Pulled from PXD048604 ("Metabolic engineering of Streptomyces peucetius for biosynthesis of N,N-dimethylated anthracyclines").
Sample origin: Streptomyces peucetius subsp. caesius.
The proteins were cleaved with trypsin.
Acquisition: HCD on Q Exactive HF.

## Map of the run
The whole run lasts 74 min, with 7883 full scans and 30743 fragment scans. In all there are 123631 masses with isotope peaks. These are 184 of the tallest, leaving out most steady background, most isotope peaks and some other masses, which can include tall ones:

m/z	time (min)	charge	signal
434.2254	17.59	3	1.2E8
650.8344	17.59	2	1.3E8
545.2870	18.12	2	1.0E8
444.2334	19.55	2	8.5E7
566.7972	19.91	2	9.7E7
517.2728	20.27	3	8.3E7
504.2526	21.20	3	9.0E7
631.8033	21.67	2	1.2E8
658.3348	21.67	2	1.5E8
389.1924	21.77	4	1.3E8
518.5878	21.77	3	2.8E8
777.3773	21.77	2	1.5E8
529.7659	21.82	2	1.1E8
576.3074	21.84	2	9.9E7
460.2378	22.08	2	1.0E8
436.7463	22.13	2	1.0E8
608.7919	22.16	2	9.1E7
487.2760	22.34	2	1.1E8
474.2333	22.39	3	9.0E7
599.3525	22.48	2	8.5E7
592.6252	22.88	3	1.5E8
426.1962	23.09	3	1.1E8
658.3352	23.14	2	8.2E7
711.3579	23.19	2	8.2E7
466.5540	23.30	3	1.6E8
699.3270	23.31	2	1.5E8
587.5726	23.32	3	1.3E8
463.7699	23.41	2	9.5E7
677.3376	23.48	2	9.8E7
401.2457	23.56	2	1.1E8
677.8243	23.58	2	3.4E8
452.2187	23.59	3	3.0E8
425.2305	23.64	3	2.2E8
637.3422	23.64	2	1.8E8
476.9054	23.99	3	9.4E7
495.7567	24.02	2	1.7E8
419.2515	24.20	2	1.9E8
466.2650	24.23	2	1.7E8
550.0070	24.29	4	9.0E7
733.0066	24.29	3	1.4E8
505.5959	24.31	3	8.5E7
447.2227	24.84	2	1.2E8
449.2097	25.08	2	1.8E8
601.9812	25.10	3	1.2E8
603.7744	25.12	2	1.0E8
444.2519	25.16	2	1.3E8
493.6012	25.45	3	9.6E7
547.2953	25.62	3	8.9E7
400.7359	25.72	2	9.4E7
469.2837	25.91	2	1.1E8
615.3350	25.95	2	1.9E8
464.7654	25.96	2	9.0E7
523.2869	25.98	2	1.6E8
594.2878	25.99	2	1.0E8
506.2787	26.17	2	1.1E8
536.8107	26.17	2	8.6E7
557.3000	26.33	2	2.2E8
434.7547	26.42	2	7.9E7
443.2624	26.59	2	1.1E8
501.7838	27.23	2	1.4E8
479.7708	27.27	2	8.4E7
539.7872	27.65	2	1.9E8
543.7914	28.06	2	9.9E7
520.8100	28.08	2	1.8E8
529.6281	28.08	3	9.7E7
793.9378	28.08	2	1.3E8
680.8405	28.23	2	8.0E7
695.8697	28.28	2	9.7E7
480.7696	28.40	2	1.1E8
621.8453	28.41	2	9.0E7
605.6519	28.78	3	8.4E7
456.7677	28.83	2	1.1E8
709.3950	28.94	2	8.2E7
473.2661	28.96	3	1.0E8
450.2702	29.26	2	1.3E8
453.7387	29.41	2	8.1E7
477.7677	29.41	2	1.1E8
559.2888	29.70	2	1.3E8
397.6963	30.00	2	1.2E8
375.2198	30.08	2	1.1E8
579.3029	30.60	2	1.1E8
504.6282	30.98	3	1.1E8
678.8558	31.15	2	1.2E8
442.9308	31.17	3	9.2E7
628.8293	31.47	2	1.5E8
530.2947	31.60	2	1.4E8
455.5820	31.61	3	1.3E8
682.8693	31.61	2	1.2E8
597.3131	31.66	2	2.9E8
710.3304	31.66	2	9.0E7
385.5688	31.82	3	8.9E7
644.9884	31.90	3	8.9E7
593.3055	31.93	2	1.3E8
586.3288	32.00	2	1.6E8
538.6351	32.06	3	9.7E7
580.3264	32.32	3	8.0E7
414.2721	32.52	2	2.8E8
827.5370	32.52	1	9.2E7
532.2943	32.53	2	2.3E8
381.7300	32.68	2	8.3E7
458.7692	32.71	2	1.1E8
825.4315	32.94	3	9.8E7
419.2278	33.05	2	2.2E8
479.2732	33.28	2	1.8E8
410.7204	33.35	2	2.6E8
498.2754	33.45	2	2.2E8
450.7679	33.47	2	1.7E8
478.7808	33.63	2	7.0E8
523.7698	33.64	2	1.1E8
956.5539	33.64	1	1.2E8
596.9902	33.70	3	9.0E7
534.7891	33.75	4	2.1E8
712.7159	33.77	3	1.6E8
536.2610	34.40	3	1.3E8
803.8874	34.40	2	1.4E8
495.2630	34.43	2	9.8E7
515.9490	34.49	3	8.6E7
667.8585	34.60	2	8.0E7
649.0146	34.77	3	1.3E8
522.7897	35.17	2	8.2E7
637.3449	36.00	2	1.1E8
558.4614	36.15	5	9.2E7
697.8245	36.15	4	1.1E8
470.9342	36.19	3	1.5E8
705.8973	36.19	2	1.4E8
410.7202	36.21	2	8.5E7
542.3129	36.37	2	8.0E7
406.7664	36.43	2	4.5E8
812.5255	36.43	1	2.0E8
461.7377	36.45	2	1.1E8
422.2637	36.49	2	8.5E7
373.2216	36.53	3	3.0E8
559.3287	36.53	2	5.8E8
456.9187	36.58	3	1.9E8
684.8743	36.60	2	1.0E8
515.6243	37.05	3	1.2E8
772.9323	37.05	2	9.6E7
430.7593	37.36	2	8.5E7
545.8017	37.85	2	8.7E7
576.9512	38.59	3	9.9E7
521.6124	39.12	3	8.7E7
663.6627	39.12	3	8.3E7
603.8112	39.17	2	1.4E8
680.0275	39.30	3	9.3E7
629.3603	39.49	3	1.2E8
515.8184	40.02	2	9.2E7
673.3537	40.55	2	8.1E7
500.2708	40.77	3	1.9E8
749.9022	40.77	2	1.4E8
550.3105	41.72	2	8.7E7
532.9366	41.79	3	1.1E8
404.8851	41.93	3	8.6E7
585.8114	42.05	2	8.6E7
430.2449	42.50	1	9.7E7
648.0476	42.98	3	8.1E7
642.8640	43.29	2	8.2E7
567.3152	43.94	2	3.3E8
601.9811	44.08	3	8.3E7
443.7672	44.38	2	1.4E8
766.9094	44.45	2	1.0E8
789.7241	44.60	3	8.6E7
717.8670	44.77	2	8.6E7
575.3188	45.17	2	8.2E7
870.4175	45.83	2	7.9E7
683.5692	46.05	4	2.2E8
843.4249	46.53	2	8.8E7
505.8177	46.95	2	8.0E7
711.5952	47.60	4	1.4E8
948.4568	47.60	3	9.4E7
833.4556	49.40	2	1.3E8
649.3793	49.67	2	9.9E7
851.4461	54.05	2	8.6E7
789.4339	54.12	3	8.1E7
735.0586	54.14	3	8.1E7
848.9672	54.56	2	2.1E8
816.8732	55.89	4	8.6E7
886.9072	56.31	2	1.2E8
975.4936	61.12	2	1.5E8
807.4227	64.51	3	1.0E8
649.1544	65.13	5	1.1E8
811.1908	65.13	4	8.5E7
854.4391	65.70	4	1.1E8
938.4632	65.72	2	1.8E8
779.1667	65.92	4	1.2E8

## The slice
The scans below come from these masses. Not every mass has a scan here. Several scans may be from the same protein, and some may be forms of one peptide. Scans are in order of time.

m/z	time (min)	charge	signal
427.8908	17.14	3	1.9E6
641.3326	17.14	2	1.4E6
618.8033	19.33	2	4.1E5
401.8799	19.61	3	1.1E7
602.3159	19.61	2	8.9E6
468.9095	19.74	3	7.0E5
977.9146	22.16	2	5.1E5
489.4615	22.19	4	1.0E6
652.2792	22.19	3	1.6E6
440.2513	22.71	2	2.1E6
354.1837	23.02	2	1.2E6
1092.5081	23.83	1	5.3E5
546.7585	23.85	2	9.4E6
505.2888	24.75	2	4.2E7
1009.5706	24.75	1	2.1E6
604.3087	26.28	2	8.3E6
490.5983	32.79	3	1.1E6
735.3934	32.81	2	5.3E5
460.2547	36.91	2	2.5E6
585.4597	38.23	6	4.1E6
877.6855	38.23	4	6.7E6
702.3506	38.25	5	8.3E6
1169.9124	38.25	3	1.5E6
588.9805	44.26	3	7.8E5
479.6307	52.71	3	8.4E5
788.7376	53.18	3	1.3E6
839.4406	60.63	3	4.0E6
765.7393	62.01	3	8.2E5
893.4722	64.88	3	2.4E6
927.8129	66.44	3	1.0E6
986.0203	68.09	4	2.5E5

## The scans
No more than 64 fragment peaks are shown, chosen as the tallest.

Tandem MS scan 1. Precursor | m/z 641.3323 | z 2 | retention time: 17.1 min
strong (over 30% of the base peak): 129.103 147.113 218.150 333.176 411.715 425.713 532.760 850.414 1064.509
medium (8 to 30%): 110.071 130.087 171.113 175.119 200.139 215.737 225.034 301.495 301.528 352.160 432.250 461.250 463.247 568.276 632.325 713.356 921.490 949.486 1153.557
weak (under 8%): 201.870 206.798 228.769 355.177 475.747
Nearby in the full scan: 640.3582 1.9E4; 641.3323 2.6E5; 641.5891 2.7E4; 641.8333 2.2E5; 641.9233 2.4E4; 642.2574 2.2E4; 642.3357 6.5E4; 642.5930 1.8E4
Labelled peaks: 147.113 -> y1 +K, 218.150 -> y2 +A, 333.176 -> y3 +D, 432.250 -> y4 +V, 463.247 -> y8 2+, 171.113 -> b2 +LG, 713.356 -> b7, 850.414 -> b8 +H, 425.713 -> b8 2+, 949.486 -> b9 +V, 1064.509 -> b10 +D, 532.760 -> b10 2+, 568.276 -> b11 2+ +A, 129.103 -> y1-H2O, 130.087 -> y1-NH3, 200.139 -> y2-H2O, 921.490 -> a9, 632.325 -> p-H2O 2+, 352.160 -> int. HVD, 110.071 -> H immonium
Suggested sequence: LGADRAEHVDAK 99%

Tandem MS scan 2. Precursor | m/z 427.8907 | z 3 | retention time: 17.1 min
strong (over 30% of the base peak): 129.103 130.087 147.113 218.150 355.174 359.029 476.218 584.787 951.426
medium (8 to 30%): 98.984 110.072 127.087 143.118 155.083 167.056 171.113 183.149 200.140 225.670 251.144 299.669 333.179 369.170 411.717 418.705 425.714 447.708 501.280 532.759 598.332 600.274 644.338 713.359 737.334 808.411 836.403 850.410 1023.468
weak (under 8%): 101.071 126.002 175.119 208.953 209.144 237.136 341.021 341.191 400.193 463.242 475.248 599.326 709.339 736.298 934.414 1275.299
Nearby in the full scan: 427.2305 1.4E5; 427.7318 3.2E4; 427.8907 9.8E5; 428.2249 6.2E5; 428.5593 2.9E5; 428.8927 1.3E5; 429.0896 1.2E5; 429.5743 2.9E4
Same neutral mass as scan 1, at another charge and at about the same time. Shared peaks include that scan's b7, b8, b8 2+, b10 2+, y1, y2, y3 and y8 2+.
Labelled peaks: 147.113 -> y1 +K, 218.150 -> y2 +A, 333.179 -> y3 +D, 463.242 -> y8 2+, 584.787 -> y11 2+ +GAD, 171.113 -> b2 +LG, 713.359 -> b7, 850.410 -> b8 +H, 425.714 -> b8 2+, 475.248 -> b9 2+ +V, 532.759 -> b10 2+ +D, 129.103 -> y1-H2O, 130.087 -> y1-NH3, 200.140 -> y2-H2O, 1023.468 -> y9-NH3, 143.118 -> a2, 400.193 -> int. GADR, 110.072 -> H immonium
Suggested sequence: LGADRAEHVDAK 99%

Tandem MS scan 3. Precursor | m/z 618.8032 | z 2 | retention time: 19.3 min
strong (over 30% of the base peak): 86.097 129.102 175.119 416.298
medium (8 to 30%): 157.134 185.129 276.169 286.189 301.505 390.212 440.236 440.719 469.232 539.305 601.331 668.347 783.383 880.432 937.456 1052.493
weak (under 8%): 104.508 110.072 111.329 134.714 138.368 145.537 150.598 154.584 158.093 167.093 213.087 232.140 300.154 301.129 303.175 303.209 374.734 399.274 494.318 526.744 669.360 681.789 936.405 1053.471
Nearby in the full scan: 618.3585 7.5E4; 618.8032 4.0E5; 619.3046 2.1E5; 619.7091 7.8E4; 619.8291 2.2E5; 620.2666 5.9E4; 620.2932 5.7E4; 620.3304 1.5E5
Labelled peaks: 175.119 -> y1 +R, 303.175 -> y2 +Q, 440.236 -> y3 +H, 539.305 -> y4 +V, 668.347 -> y5 +E, 783.383 -> y6 +D, 880.432 -> y7 +P, 440.719 -> y7 2+, 937.456 -> y8 +G, 469.232 -> y8 2+, 1052.493 -> y9 +D, 526.744 -> y9 2+, 185.129 -> b2 +LA, 300.154 -> b3 +D, 158.093 -> y1-NH3, 157.134 -> a2, 213.087 -> int. PD, 86.097 -> L/I immonium, 110.072 -> H immonium
Suggested sequence: LADGPDEVHQR 99%
From: Acyl-CoA dehydrogenase family protein (OGH68_07165, A0ABY6I697)

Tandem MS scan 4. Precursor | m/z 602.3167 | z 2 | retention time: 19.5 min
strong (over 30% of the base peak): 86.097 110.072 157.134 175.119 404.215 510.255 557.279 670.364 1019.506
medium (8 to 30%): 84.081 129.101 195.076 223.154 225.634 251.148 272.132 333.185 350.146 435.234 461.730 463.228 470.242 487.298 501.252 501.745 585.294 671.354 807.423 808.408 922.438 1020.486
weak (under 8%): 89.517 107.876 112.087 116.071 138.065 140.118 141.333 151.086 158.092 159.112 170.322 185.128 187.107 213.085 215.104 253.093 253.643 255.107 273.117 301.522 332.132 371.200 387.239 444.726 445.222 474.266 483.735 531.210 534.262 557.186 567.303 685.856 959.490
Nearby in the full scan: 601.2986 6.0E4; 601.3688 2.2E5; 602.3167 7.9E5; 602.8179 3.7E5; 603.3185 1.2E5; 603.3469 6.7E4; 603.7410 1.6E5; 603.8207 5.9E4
Labelled peaks: 175.119 -> y1 +R, 333.185 -> y3 +GT, 557.279 -> y5 +SH, 670.364 -> y6 +I, 807.423 -> y7 +H, 404.215 -> y7 2+, 461.730 -> y8 2+ +D, 1019.506 -> y9 +P, 510.255 -> y9 2+, 185.128 -> b2 +AI, 158.092 -> y1-NH3, 501.252 -> y9-H2O 2+, 501.745 -> y9-NH3 2+, 157.134 -> a2, 223.154 -> int. HI-CO, 251.148 -> int. HI, 253.093 -> int. DH, 350.146 -> int. PDH, 463.228 -> int. IPDH, 86.097 -> L/I immonium, 110.072 -> H immonium, 112.087 -> R-NH3 immonium
Suggested sequence: AIPDHISHGTR 99%

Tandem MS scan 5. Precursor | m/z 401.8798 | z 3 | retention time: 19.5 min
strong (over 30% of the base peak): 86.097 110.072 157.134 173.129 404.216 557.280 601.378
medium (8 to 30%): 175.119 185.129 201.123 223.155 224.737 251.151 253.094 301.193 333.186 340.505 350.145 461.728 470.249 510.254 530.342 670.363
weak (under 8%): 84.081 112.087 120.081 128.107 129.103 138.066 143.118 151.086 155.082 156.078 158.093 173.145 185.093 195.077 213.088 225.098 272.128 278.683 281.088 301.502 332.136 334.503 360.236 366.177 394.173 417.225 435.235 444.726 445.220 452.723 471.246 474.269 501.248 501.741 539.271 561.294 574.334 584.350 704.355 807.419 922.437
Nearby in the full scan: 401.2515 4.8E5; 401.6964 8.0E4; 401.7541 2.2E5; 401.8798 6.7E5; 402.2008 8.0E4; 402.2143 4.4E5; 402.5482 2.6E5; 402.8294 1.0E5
The same neutral mass as scan 4, at another charge and at about the same time. Recurring here: that scan's y1, y3, y5, y6, y7, y7 2+, y8 2+ and y9 2+.
Labelled peaks: 175.119 -> y1 +R, 333.186 -> y3 +GT, 470.249 -> y4 +H, 557.280 -> y5 +S, 670.363 -> y6 +I, 807.419 -> y7 +H, 404.216 -> y7 2+, 461.728 -> y8 2+ +D, 510.254 -> y9 2+ +P, 340.505 -> y9 3+, 185.129 -> b2 +AI, 158.093 -> y1-NH3, 539.271 -> y5-H2O, 452.723 -> y8-H2O 2+, 501.248 -> y9-H2O 2+, 501.741 -> y9-NH3 2+, 157.134 -> a2, 173.129 -> int. IS-CO, 185.093 -> int. PD-CO, 201.123 -> int. IS, 213.088 -> int. PD, 223.155 -> int. HI-CO, 225.098 -> int. SH, 251.151 -> int. HI, 253.094 -> int. DH, 350.145 -> int. PDH, 366.177 -> int. DHI, 86.097 -> L/I immonium, 110.072 -> H immonium, 112.087 -> R-NH3 immonium
Suggested sequence: AIPDHISHGTR 99%

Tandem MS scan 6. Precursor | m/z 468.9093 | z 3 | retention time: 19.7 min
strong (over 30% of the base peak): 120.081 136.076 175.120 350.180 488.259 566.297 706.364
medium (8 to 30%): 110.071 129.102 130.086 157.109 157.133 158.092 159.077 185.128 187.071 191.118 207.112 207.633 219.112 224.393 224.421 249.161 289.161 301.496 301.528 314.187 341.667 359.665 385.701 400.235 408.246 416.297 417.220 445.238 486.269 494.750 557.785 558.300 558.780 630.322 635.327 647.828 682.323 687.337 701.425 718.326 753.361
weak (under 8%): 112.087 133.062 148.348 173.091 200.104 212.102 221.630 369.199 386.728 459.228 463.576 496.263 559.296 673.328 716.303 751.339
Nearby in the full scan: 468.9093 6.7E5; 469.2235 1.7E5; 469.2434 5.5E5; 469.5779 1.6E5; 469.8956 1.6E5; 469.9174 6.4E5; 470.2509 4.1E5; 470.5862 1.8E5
Labelled peaks: 175.120 -> y1 +R, 289.161 -> y3 +GG, 417.220 -> y4 +Q, 488.259 -> y5 +A, 635.327 -> y6 +F, 706.364 -> y7 +A, 157.109 -> b2 2+ +RR, 221.630 -> b3 2+ +E, 350.180 -> b6 2+ +AAD, 385.701 -> b7 2+ +A, 459.228 -> b8 2+ +F, 494.750 -> b9 2+ +A, 558.780 -> b10 2+ +Q, 158.092 -> y1-NH3, 496.263 -> b4-NH3, 682.323 -> b6-NH3, 341.667 -> b6-NH3 2+, 753.361 -> b7-NH3, 159.077 -> int. AD-CO, 187.071 -> int. AD, 191.118 -> int. AF-CO, 200.104 -> int. AQ, 219.112 -> int. AF, 112.087 -> R-NH3 immonium, 120.081 -> F immonium
Suggested sequence: RREAADAFAQGGR 99%
From: GatB/YqeY domain-containing protein (OGH68_20005, A0ABY6IC18)

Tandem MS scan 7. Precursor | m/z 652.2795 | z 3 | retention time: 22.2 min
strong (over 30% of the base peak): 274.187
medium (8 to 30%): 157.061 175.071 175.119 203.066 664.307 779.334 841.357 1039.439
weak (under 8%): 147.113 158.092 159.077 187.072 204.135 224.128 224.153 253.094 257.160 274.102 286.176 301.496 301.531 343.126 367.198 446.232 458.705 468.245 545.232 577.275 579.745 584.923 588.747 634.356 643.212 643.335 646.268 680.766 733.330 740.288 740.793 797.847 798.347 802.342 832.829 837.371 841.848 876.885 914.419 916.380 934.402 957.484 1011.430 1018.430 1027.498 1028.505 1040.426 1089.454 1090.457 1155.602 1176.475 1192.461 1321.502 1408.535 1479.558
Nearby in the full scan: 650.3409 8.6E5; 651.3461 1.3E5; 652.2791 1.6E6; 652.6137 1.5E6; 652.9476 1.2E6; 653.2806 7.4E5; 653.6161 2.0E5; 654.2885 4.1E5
Labelled peaks: 175.119 -> y1 +R, 274.187 -> y2 +V, 446.232 -> y4 +GD, 577.275 -> y5 +M, 664.307 -> y6 +S, 779.334 -> y7 +D, 916.380 -> y8 +H, 458.705 -> y8 2+, 733.330 -> y12 2+, 797.847 -> y13 2+ +E, 841.357 -> y14 2+ +S, 876.885 -> y15 2+ +A, 584.923 -> y15 3+, 934.402 -> y16 2+ +D, 203.066 -> b2 +SD, 274.102 -> b3 +A, 1039.439 -> b9, 1176.475 -> b10 +H, 588.747 -> b10 2+, 646.268 -> b11 2+ +D, 158.092 -> y1-NH3, 257.160 -> y2-NH3, 343.126 -> b4-H2O, 579.745 -> b10-H2O 2+, 680.766 -> b12-H2O 2+, 175.071 -> a2, 1011.430 -> a9, 159.077 -> int. AS, 187.072 -> int. DA, 253.094 -> int. HD, 798.347 -> y13 2+ M+1
Suggested sequence: SDASEYRTEHDSMGDVR 99%

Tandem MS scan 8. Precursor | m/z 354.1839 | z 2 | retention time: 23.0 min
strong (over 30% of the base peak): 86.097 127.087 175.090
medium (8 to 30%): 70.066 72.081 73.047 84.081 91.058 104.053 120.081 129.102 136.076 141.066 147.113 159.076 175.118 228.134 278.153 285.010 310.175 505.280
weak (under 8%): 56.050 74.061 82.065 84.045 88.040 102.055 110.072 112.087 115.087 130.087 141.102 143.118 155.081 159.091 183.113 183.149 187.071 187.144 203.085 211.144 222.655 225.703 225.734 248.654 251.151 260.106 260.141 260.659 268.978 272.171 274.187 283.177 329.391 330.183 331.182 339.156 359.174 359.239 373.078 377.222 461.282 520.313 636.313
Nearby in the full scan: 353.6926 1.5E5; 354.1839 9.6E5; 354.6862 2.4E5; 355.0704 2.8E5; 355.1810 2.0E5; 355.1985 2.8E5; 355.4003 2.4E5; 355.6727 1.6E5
Labelled peaks: 147.113 -> y1 +K, 278.153 -> y2 +M, 377.222 -> y3 +V, 505.280 -> y5 +GA, 203.085 -> b2 +AM, 260.106 -> b3 +G, 129.102 -> y1-H2O, 130.087 -> y1-NH3, 260.141 -> y2-H2O, 175.090 -> a2, 228.134 -> int. GAV, 359.174 -> int. MGAV, 72.081 -> V immonium, 84.081 -> K-NH3 immonium, 104.053 -> M immonium
Suggested sequence: AMGAVMK 99%
From: GatB/YqeY domain-containing protein (OGH68_20005, A0ABY6IC18)

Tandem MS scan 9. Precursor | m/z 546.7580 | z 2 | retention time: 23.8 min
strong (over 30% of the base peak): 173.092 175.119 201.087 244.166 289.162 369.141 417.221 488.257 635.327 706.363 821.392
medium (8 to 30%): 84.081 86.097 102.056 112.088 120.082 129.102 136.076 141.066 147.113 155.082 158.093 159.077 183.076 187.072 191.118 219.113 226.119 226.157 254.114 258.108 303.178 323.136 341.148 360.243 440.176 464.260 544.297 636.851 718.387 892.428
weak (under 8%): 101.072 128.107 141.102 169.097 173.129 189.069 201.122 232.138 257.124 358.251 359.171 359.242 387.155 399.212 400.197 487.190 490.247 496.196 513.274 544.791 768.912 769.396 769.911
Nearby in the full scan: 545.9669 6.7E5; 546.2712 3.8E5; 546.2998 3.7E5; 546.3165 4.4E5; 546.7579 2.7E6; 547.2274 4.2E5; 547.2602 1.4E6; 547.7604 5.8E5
Relative to scan 6, this peptide measures about 312.20 Da lighter. Shared peaks include scan 6's y1, y3, y4, y5, y6 and y7.
Labelled peaks: 175.119 -> y1 +R, 232.138 -> y2 +G, 289.162 -> y3 +G, 417.221 -> y4 +Q, 488.257 -> y5 +A, 635.327 -> y6 +F, 706.363 -> y7 +A, 821.392 -> y8 +D, 892.428 -> y9 +A, 201.087 -> b2 +EA, 387.155 -> b4 +AD, 158.093 -> y1-NH3, 399.212 -> y4-H2O, 400.197 -> y4-NH3, 183.076 -> b2-H2O, 254.114 -> b3-H2O, 369.141 -> b4-H2O, 440.176 -> b5-H2O, 102.056 -> a1, 173.092 -> a2, 159.077 -> int. AD-CO, 187.072 -> int. AD, 191.118 -> int. AF-CO, 219.113 -> int. AF, 257.124 -> int. AQG, 258.108 -> int. AAD, 101.072 -> Q immonium, 112.088 -> R-NH3 immonium, 120.082 -> F immonium
Suggested sequence: EAADAFAQGGR 99%
From: GatB/YqeY domain-containing protein (OGH68_20005, A0ABY6IC18)

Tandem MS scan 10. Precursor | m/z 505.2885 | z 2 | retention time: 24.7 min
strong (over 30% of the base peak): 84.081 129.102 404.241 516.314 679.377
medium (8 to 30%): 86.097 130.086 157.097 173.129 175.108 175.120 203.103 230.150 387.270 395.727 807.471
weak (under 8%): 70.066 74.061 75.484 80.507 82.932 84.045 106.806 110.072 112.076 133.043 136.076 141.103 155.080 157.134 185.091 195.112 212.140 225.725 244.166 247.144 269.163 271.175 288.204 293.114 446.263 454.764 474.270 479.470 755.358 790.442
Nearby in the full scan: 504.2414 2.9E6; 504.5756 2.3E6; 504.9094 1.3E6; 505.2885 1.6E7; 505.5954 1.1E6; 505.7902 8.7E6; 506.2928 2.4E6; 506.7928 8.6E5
Labelled peaks: 175.120 -> y1 +R, 288.204 -> y2 +L, 387.270 -> y3 +V, 516.314 -> y4 +E, 679.377 -> y5 +Y, 807.471 -> y6 +K, 404.241 -> y6 2+, 454.764 -> y7 2+ +T, 203.103 -> b2 +TT, 271.175 -> y2-NH3, 790.442 -> y6-NH3, 395.727 -> y6-NH3 2+, 185.091 -> b2-H2O, 74.061 -> a1, 175.108 -> a2, 212.140 -> int. TK-H2O, 230.150 -> int. TK, 293.114 -> int. YE, 84.045 -> E-H2O immonium, 84.081 -> K-NH3 immonium, 86.097 -> L/I immonium, 136.076 -> Y immonium
Suggested sequence: TTKYEVLR 99%

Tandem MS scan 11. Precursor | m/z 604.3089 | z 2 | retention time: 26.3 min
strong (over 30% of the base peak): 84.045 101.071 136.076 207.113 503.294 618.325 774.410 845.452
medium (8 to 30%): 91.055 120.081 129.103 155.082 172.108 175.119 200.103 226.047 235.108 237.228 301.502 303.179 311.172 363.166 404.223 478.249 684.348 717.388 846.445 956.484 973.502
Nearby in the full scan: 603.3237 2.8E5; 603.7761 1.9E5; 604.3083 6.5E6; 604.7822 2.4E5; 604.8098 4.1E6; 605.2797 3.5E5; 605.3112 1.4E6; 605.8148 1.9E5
Labelled peaks: 175.119 -> y1 +R, 303.179 -> y3 +GA, 404.223 -> y4 +T, 503.294 -> y5 +V, 618.325 -> y6 +D, 717.388 -> y7 +V, 774.410 -> y8 +G, 845.452 -> y9 +A, 973.502 -> y10 +Q, 235.108 -> b2 +YA, 363.166 -> b3 +Q, 956.484 -> y10-NH3, 478.249 -> y10-H2O 2+, 207.113 -> a2, 172.108 -> int. AQ-CO, 200.103 -> int. AQ, 84.045 -> Q-NH3 immonium, 101.071 -> Q immonium, 136.076 -> Y immonium
Suggested sequence: YAQAGVDVTGAR 99%

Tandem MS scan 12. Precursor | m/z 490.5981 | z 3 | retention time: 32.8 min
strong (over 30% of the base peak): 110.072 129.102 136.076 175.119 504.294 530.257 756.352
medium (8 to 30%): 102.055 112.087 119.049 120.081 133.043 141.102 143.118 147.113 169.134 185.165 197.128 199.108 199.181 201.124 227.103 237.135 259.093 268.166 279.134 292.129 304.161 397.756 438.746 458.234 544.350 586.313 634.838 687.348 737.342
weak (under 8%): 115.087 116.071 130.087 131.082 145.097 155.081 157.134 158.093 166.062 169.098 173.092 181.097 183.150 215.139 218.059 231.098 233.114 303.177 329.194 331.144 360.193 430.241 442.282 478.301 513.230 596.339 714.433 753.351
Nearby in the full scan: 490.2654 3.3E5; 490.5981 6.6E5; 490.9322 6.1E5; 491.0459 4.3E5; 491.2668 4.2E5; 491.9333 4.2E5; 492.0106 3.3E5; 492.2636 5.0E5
Labelled peaks: 175.119 -> y1 +R, 304.161 -> y2 +E, 530.257 -> y4 +PE, 756.352 -> y6 +PE, 237.135 -> b2 +VH, 504.294 -> b5 +PVA, 714.433 -> b7 +PL, 158.093 -> y1-NH3, 513.230 -> y4-NH3, 268.166 -> int. PVA, 478.301 -> int. PVAPL, 102.055 -> E immonium, 110.072 -> H immonium, 112.087 -> R-NH3 immonium
Suggested sequence: VHPVAPLPEPEER 99%

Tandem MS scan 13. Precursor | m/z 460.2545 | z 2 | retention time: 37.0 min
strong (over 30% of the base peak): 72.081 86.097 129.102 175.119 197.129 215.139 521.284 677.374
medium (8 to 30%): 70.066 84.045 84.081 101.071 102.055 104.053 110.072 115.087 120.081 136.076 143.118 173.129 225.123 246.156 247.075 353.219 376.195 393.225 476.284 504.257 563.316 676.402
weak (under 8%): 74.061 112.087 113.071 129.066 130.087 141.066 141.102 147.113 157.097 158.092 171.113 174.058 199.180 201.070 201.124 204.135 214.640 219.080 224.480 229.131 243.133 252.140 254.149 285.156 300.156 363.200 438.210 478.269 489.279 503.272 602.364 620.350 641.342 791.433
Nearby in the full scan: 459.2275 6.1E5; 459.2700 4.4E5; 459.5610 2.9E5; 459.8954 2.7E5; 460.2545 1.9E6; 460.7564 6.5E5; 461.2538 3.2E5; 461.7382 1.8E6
Labelled peaks: 175.119 -> y1 +R, 246.156 -> y2 +A, 393.225 -> y3 +F, 521.284 -> y4 +Q, 620.350 -> y5 +V, 677.374 -> y6 +G, 243.133 -> b2 +EL, 300.156 -> b3 +G, 158.092 -> y1-NH3, 229.131 -> y2-NH3, 376.195 -> y3-NH3, 503.272 -> y4-H2O, 504.257 -> y4-NH3, 225.123 -> b2-H2O, 102.055 -> a1, 215.139 -> a2, 129.102 -> int. GV-CO, 143.118 -> int. LG-CO, 157.097 -> int. GV, 171.113 -> int. LG, 285.156 -> int. GVQ, 72.081 -> V immonium, 84.045 -> E-H2O immonium, 86.097 -> L/I immonium, 101.071 -> Q immonium, 112.087 -> R-NH3 immonium, 120.081 -> F immonium
Suggested sequence: ELGVQFAR 99%
From: 3-oxoacyl-ACP reductase (OGH68_06720, A0ABY6I2Y5)

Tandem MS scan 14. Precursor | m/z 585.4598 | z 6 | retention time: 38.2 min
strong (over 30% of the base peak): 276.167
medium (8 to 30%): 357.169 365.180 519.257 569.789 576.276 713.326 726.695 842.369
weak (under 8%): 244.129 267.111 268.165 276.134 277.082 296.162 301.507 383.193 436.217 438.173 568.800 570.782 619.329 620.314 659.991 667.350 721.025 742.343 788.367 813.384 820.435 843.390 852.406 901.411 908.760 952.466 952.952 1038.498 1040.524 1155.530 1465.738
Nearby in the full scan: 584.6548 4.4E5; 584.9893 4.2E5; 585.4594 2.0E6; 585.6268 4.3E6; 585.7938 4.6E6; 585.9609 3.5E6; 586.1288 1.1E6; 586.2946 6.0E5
Labelled peaks: 276.167 -> y2 +TR, 519.257 -> y5 +AGD, 576.276 -> y6 +G, 713.326 -> y7 +H, 357.169 -> y7 2+, 842.369 -> y8 +E, 1040.524 -> y10 +VV, 1155.530 -> y11 +D, 659.991 -> y18 3+, 726.695 -> y20 3+ +TV, 952.466 -> y17-NH3 2+, 296.162 -> b3-H2O, 383.193 -> b4-H2O, 244.129 -> int. DK, 267.111 -> int. EH
Suggested sequence: EALSAAADKGDTTVTVGVRPEHFDVVEHGAGDTR 90%

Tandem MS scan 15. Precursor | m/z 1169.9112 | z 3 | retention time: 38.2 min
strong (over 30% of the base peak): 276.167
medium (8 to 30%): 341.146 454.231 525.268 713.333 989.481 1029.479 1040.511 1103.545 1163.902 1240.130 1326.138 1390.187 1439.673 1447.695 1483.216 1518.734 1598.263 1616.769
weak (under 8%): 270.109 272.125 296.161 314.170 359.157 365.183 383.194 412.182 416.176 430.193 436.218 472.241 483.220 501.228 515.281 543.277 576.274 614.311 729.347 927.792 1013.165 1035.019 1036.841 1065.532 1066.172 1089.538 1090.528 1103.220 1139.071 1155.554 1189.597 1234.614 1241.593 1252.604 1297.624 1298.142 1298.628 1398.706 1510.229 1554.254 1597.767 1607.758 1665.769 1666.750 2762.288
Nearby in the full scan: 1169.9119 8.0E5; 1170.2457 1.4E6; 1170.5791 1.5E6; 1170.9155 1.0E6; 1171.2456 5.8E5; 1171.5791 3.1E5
Same neutral mass as scan 14, at another charge and at about the same time. Shared peaks include scan 14's y2, y6, y7, y10 and y11.
Labelled peaks: 276.167 -> y2 +TR, 576.274 -> y6, 713.333 -> y7 +H, 1040.511 -> y10 +VVE, 1155.554 -> y11 +D, 1439.673 -> y13 +HF, 1665.769 -> y15 +PE, 989.481 -> y18 2+ +GVR, 1089.538 -> y20 2+ +TV, 1139.071 -> y21 2+ +V, 1189.597 -> y22 2+ +T, 1240.130 -> y23 2+ +T, 1297.624 -> y24 2+ +D, 1326.138 -> y25 2+ +G, 1390.187 -> y26 2+ +K, 1447.695 -> y27 2+ +D, 1483.216 -> y28 2+ +A, 1518.734 -> y29 2+ +A, 1554.254 -> y30 2+ +A, 1597.767 -> y31 2+ +S, 1103.220 -> y32 3+ +L, 314.170 -> b3 +EAL, 472.241 -> b5 +SA, 543.277 -> b6 +A, 614.311 -> b7 +A, 729.347 -> b8 +D, 1029.479 -> b11 +KGD, 1035.019 -> b21 2+, 1103.545 -> b22 2+ +H, 1234.614 -> b24 2+ +FD, 1616.769 -> b32 2+, 1510.229 -> y29-NH3 2+, 296.161 -> b3-H2O, 383.194 -> b4-H2O, 454.231 -> b5-H2O, 525.268 -> b6-H2O, 1607.758 -> b32-H2O 2+, 515.281 -> a6, 1163.902 -> p-H2O 3+, 416.176 -> int. DKGD, 1598.263 -> y31 2+ M+1
Suggested sequence: EALSAAADKGDTTVTVGVRPEHFDVVEHGAGDTR 99%

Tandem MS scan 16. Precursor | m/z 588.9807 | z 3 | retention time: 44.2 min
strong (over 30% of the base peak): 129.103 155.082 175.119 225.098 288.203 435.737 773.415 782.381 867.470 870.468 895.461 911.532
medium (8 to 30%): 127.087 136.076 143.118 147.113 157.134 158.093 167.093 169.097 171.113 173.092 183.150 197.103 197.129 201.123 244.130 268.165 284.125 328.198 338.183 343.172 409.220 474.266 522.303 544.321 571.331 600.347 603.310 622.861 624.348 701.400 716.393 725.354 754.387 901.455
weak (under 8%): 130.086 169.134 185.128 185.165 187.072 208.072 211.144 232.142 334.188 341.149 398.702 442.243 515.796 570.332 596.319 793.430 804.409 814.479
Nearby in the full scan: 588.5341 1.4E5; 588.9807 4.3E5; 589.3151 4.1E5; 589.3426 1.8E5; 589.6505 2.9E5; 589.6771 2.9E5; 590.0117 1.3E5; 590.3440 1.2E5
Labelled peaks: 175.119 -> y1 +R, 288.203 -> y2 +I, 474.266 -> y4 +GE, 603.310 -> y5 +E, 716.393 -> y6 +L, 773.415 -> y7 +G, 870.468 -> y8 +P, 435.737 -> y8 2+, 187.072 -> b2 +AD, 343.172 -> b3 +R, 442.243 -> b4 +V, 596.319 -> b6 +PG, 725.354 -> b7 +E, 782.381 -> b8 +G, 895.461 -> b9 +I, 158.093 -> y1-NH3, 754.387 -> a8, 867.470 -> a9, 127.087 -> int. PG-CO, 143.118 -> int. GI-CO, 155.082 -> int. PG, 169.134 -> int. VP-CO, 171.113 -> int. GI, 183.150 -> int. IP-CO, 197.129 -> int. VP, 211.144 -> int. IP, 268.165 -> int. GIP, 284.125 -> int. PGE
Suggested sequence: ADRVPGEGIPGLEGEIR 99%
Another precursor seems to contribute: SHLALPVHPLTAGPSLR (3+, m/z 589.34): 225.098 -> b2, 338.183 -> b3, 409.220 -> b4, 522.303 -> b5, 600.347 -> y6, 814.479 -> y8, 911.532 -> y9

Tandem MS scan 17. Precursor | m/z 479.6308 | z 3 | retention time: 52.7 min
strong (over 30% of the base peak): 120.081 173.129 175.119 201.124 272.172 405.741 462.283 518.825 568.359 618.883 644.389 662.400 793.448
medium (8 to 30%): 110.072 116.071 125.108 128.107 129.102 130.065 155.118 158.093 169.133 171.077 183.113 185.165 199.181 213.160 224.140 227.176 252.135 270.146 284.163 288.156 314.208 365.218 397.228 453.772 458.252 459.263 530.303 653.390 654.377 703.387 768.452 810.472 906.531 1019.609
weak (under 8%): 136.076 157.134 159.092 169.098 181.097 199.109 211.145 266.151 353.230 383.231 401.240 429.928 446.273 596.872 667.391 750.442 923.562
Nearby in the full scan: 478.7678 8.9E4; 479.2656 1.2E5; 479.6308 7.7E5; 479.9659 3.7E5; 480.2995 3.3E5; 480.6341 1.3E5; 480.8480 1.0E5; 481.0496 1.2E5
Labelled peaks: 175.119 -> y1 +R, 458.252 -> y3 +PW, 810.472 -> y6 +PVR, 405.741 -> y6 2+, 923.562 -> y7 +L, 462.283 -> y7 2+, 518.825 -> y8 2+ +I, 568.359 -> y9 2+ +V, 618.883 -> y10 2+ +T, 662.400 -> y11 2+ +S, 201.124 -> b2 +LS, 401.240 -> b4 +TV, 158.093 -> y1-NH3, 793.448 -> y6-NH3, 397.228 -> y6-NH3 2+, 906.531 -> y7-NH3, 453.772 -> y7-NH3 2+, 1019.609 -> y8-NH3, 653.390 -> y11-H2O 2+, 183.113 -> b2-H2O, 284.163 -> b3-H2O, 383.231 -> b4-H2O, 173.129 -> a2, 185.165 -> int. VI-CO, 199.181 -> int. IL-CO, 211.145 -> int. LP, 213.160 -> int. VI, 227.176 -> int. IL, 270.146 -> int. STV-H2O, 288.156 -> int. STV, 314.208 -> int. TVI, 353.230 -> int. PVR, 159.092 -> W immonium
Suggested sequence: LSTVILPVRPWR 99%

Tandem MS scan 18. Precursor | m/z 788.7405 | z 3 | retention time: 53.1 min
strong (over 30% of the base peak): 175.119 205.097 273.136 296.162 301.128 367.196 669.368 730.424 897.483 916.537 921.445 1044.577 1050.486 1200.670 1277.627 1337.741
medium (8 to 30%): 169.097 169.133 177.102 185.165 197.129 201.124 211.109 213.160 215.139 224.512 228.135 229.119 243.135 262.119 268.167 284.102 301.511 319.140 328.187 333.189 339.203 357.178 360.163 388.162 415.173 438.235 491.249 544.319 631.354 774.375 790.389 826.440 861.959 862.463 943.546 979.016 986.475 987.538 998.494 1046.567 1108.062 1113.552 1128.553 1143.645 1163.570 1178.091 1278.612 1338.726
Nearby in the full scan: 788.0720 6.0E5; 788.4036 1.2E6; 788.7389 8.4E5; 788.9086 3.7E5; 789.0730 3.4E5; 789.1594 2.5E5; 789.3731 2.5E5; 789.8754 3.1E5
Labelled peaks: none made
Suggested sequence: unknown
Seems to contain ions of: NWNIEFDDAGAIGR (2+, m/z 789.37): 175.119 -> y1, 301.128 -> b2, 415.173 -> b3, 544.319 -> y6, 774.375 -> y8, 921.445 -> y9, 1050.486 -> y10, 1163.570 -> y11

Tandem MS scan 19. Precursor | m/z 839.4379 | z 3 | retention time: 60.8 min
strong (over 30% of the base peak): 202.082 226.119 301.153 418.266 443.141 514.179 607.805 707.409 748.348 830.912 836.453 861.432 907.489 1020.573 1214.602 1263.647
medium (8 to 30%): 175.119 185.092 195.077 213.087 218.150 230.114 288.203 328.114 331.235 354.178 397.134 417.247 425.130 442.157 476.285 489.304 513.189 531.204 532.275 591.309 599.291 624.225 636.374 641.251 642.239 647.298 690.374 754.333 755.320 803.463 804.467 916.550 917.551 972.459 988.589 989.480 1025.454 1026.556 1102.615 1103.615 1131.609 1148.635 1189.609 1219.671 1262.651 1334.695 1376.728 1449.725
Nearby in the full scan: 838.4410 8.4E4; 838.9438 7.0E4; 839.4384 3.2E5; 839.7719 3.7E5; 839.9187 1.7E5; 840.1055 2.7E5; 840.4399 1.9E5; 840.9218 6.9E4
Labelled peaks: 175.119 -> y1 +R, 288.203 -> y2 +L, 417.247 -> y3 +E, 532.275 -> y4 +D, 647.298 -> y5 +D, 748.348 -> y6 +T, 861.432 -> y7 +L, 1214.602 -> y10 +PQQ, 607.805 -> y10 2+, 1026.556 -> b10, 1189.609 -> b11 +Y, 972.459 -> y8-NH3, 599.291 -> y10-NH3 2+, 354.178 -> int. PQQ
Suggested sequence: EKAEGVILDAYLPQQLTDDELR 99%
From: GatB/YqeY domain-containing protein (OGH68_20005, A0ABY6IC18)
Another precursor seems to contribute: QTDDAQLAEAFASLAK (2+, m/z 839.92): 218.150 -> y2, 230.114 -> b2, 331.235 -> y3, 418.266 -> y4, 489.304 -> y5, 531.204 -> b5, 636.374 -> y6, 707.409 -> y7, 836.453 -> y8, 907.489 -> y9, 1020.573 -> y10, 1148.635 -> y11, 1219.671 -> y12, 1334.695 -> y13, 1449.725 -> y14

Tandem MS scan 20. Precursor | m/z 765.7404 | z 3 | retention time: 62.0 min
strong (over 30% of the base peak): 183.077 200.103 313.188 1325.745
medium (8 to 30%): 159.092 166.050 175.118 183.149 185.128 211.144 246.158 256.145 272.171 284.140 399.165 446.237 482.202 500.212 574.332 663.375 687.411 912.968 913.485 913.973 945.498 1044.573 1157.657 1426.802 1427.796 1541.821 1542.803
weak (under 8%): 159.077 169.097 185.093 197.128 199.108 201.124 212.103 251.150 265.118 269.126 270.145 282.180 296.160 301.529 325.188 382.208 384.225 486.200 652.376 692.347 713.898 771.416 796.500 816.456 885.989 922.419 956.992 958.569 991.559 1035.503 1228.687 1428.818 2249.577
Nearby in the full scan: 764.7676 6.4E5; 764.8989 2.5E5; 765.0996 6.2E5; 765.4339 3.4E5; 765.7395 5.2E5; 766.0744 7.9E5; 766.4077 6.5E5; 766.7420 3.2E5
Labelled peaks: 175.118 -> y1 +R, 246.158 -> y2 +A, 446.237 -> y4 +AE, 574.332 -> y5 +K, 687.411 -> y6 +L, 816.456 -> y7 +E, 945.498 -> y8 +E, 1044.573 -> y9 +V, 1157.657 -> y10 +I, 1228.687 -> y11 +A, 1325.745 -> y12 +P, 663.375 -> y12 2+, 1426.802 -> y13 +T, 713.898 -> y13 2+, 1541.821 -> y14 +D, 771.416 -> y14 2+, 912.968 -> y16 2+ +PW, 200.103 -> b2 +AQ, 313.188 -> b3 +L, 384.225 -> b4 +A, 183.077 -> b2-NH3, 296.160 -> b3-NH3, 159.077 -> int. AS, 169.097 -> int. PA, 185.093 -> int. SP, 185.128 -> int. LA, 199.108 -> int. TP, 256.145 -> int. PW-CO, 270.145 -> int. TPA, 282.180 -> int. PAI, 284.140 -> int. PW, 399.165 -> int. PWD, 486.200 -> int. SPWD, 500.212 -> int. PWDT, 159.092 -> W immonium, 1427.796 -> y13 M+1
Suggested sequence: AQLASPWDTPAIVEELKAEAR 99%
From: Acyl-CoA dehydrogenase family protein (OGH68_07165, A0ABY6I697)

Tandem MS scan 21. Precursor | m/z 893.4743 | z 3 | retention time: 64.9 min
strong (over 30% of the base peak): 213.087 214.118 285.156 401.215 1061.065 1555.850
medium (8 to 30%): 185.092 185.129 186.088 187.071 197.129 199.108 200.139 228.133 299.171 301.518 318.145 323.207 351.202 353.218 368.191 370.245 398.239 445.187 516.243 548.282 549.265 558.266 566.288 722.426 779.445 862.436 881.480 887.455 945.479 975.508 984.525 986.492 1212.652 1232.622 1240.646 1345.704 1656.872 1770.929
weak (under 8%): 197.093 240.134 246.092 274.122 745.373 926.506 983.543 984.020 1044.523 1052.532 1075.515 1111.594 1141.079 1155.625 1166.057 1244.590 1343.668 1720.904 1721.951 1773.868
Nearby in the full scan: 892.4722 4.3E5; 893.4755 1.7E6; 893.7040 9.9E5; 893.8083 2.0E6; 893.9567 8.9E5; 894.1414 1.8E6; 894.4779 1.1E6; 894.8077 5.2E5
Labelled peaks: 401.215 -> y3 +PER, 516.243 -> y4 +D, 862.436 -> y7 +FAK, 975.508 -> y8 +L, 1232.622 -> y10 +QE, 1345.704 -> y11 +L, 1555.850 -> y13 +PL, 1656.872 -> y14 +T, 1770.929 -> y15 +N, 984.020 -> y17 2+ +PV, 1061.065 -> y19 2+ +PG, 1141.079 -> y20 2+ +C(+57.02), 214.118 -> b2 +VN, 285.156 -> b3 +A, 398.239 -> b4 +L, 558.266 -> b5 +C(+57.02), 926.506 -> y16-H2O 2+, 1052.532 -> y19-NH3 2+, 197.093 -> b2-NH3, 370.245 -> a4, 887.455 -> p-H2O 3+, 185.092 -> int. DP-CO, 185.129 -> int. AL, 186.088 -> int. NA, 197.129 -> int. PV, 199.108 -> int. TP, 200.139 -> int. AK, 213.087 -> int. DP, 274.122 -> int. LC(+57.02), 299.171 -> int. NAL, 351.202 -> int. PGPV, 368.191 -> int. GPVN, 566.288 -> int. PGPVNT, 984.525 -> y17 2+ M+1
Suggested sequence: VNALC(+57.02)PGPVNTPLLQELFAKDPER 99%
From: 3-oxoacyl-ACP reductase (OGH68_06720, A0ABY6I2Y5)

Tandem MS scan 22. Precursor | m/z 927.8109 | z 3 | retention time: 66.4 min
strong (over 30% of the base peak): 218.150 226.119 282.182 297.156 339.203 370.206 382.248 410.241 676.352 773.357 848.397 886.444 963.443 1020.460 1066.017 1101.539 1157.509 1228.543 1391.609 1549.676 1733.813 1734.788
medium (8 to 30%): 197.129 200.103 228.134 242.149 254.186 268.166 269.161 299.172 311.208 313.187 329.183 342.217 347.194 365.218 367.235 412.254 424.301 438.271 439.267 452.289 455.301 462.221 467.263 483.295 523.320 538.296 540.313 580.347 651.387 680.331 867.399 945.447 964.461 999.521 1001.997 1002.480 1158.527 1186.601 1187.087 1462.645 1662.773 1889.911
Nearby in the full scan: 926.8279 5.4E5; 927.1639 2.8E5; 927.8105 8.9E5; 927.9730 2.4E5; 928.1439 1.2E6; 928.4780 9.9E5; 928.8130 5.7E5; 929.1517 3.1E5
Labelled peaks: 218.150 -> y2 +AK, 347.194 -> y3 +E, 462.221 -> y4 +D, 676.352 -> y6 +TL, 848.397 -> y8 +GD, 963.443 -> y9 +D, 1020.460 -> y10 +G, 1157.509 -> y11 +H, 1228.543 -> y12 +A, 1391.609 -> y13 +Y, 1462.645 -> y14 +A, 1549.676 -> y15 +S, 1662.773 -> y16 +L, 1733.813 -> y17 +A, 867.399 -> y17 2+, 1889.911 -> y19 +GV, 945.447 -> y19 2+, 1001.997 -> y20 2+ +L, 1066.017 -> y22 2+ +GA, 1101.539 -> y23 2+ +A, 1186.601 -> y25 2+ +GL, 226.119 -> b3 +GAP, 297.156 -> b4 +A, 410.241 -> b5 +I, 467.263 -> b6 +G, 580.347 -> b7 +L, 651.387 -> b8 +A, 329.183 -> y3-H2O, 773.357 -> y7-H2O, 269.161 -> a4, 382.248 -> a5, 439.267 -> a6, 200.103 -> int. AGA, 228.134 -> int. GVA, 242.149 -> int. AIG, 282.182 -> int. PAI, 299.172 -> int. GLAG, 313.187 -> int. LAGA, 339.203 -> int. PAIG, 452.289 -> int. PAIGL
Suggested sequence: GAPAIGLAGALGVALSAYAHGDGDTLDEAK 99%

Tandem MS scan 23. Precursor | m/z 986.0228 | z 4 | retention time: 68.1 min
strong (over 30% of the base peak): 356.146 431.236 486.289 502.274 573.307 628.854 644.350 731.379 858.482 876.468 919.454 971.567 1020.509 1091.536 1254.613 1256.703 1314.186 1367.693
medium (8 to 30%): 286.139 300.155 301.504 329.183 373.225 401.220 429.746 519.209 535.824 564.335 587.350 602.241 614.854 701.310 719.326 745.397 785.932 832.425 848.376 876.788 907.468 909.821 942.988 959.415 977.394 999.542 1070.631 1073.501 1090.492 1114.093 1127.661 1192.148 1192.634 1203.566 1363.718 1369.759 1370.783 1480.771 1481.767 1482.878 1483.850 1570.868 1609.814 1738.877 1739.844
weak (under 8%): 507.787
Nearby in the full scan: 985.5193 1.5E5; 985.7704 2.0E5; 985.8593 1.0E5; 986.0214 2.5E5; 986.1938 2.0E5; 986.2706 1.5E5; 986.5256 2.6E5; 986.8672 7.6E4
Labelled peaks: 431.236 -> y4, 502.274 -> y5 +A, 573.307 -> y6 +A, 644.350 -> y7 +A, 731.379 -> y8 +S, 832.425 -> y9 +T, 919.454 -> y10 +S, 1020.509 -> y11 +T, 1091.536 -> y12 +A, 1254.613 -> y13 +Y, 1367.693 -> y14 +L, 1480.771 -> y15 +I, 1609.814 -> y16 +E, 1738.877 -> y17 +E, 858.482 -> b9, 429.746 -> b9 2+, 971.567 -> b10 +L, 486.289 -> b10 2+, 1070.631 -> b11 +V, 535.824 -> b11 2+, 1127.661 -> b12 +G, 564.335 -> b12 2+, 1256.703 -> b13 +E, 628.854 -> b13 2+, 1369.759 -> b14 +L, 1482.878 -> b15 +L, 286.139 -> int. VGE, 300.155 -> int. GEL, 356.146 -> int. PEE, 519.209 -> int. PEEY, 719.326 -> int. PEEYTV, 1481.767 -> y15 M+1
Suggested sequence: IATHPAPVALVGELLPEEYTVEEILYATSTSAAAGQAR selected as M+2 99%

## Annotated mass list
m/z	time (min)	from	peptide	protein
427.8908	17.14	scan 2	LGADRAEHVDAK	-
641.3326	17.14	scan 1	LGADRAEHVDAK	-
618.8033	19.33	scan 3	LADGPDEVHQR	Acyl-CoA dehydrogenase family protein (A0ABY6I697)
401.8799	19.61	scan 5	AIPDHISHGTR	-
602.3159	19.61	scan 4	AIPDHISHGTR	-
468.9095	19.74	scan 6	RREAADAFAQGGR	GatB/YqeY domain-containing protein (A0ABY6IC18)
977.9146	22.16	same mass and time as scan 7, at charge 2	SDASEYRTEHDSMGDVR	-
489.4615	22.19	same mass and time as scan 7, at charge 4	SDASEYRTEHDSMGDVR	-
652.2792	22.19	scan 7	SDASEYRTEHDSMGDVR	-
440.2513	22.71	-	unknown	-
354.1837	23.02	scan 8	AMGAVMK	GatB/YqeY domain-containing protein (A0ABY6IC18)
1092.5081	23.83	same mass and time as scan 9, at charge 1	EAADAFAQGGR	GatB/YqeY domain-containing protein (A0ABY6IC18)
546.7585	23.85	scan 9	EAADAFAQGGR	GatB/YqeY domain-containing protein (A0ABY6IC18)
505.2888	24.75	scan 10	TTKYEVLR	-
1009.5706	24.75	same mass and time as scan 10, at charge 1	TTKYEVLR	-
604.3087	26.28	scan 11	YAQAGVDVTGAR	-
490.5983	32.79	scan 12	VHPVAPLPEPEER	-
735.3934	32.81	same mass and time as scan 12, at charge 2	VHPVAPLPEPEER	-
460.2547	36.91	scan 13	ELGVQFAR	3-oxoacyl-ACP reductase (A0ABY6I2Y5)
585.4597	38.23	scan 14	EALSAAADKGDTTVTVGVRPEHFDVVEHGAGDTR	-
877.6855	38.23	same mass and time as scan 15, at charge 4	EALSAAADKGDTTVTVGVRPEHFDVVEHGAGDTR	-
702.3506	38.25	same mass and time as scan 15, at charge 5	EALSAAADKGDTTVTVGVRPEHFDVVEHGAGDTR	-
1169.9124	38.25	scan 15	EALSAAADKGDTTVTVGVRPEHFDVVEHGAGDTR	-
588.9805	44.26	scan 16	ADRVPGEGIPGLEGEIR	-
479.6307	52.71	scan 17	LSTVILPVRPWR	-
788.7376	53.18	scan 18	unknown	-
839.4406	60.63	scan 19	EKAEGVILDAYLPQQLTDDELR	GatB/YqeY domain-containing protein (A0ABY6IC18)
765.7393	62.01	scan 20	AQLASPWDTPAIVEELKAEAR	Acyl-CoA dehydrogenase family protein (A0ABY6I697)
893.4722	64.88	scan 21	VNALC(+57.02)PGPVNTPLLQELFAKDPER	3-oxoacyl-ACP reductase (A0ABY6I2Y5)
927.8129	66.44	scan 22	GAPAIGLAGALGVALSAYAHGDGDTLDEAK	-
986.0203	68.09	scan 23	IATHPAPVALVGELLPEEYTVEEILYATSTSAAAGQAR selected as M+2	-

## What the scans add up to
- Scans 3 and 20: 2 peptides of Acyl-CoA dehydrogenase family protein (OGH68_07165, A0ABY6I697). These scans cover residues 36-56 and 383-393 of its 404 residues.
- Scans 6, 8, 9 and 19: 4 peptides of GatB/YqeY domain-containing protein (OGH68_20005, A0ABY6IC18). These scans cover residues 63-75, 82-103 and 123-129 of its 154 residues.
- Scans 13 and 21: 2 peptides of 3-oxoacyl-ACP reductase (OGH68_06720, A0ABY6I2Y5). These scans cover residues 172-179 and 184-207 of its 260 residues.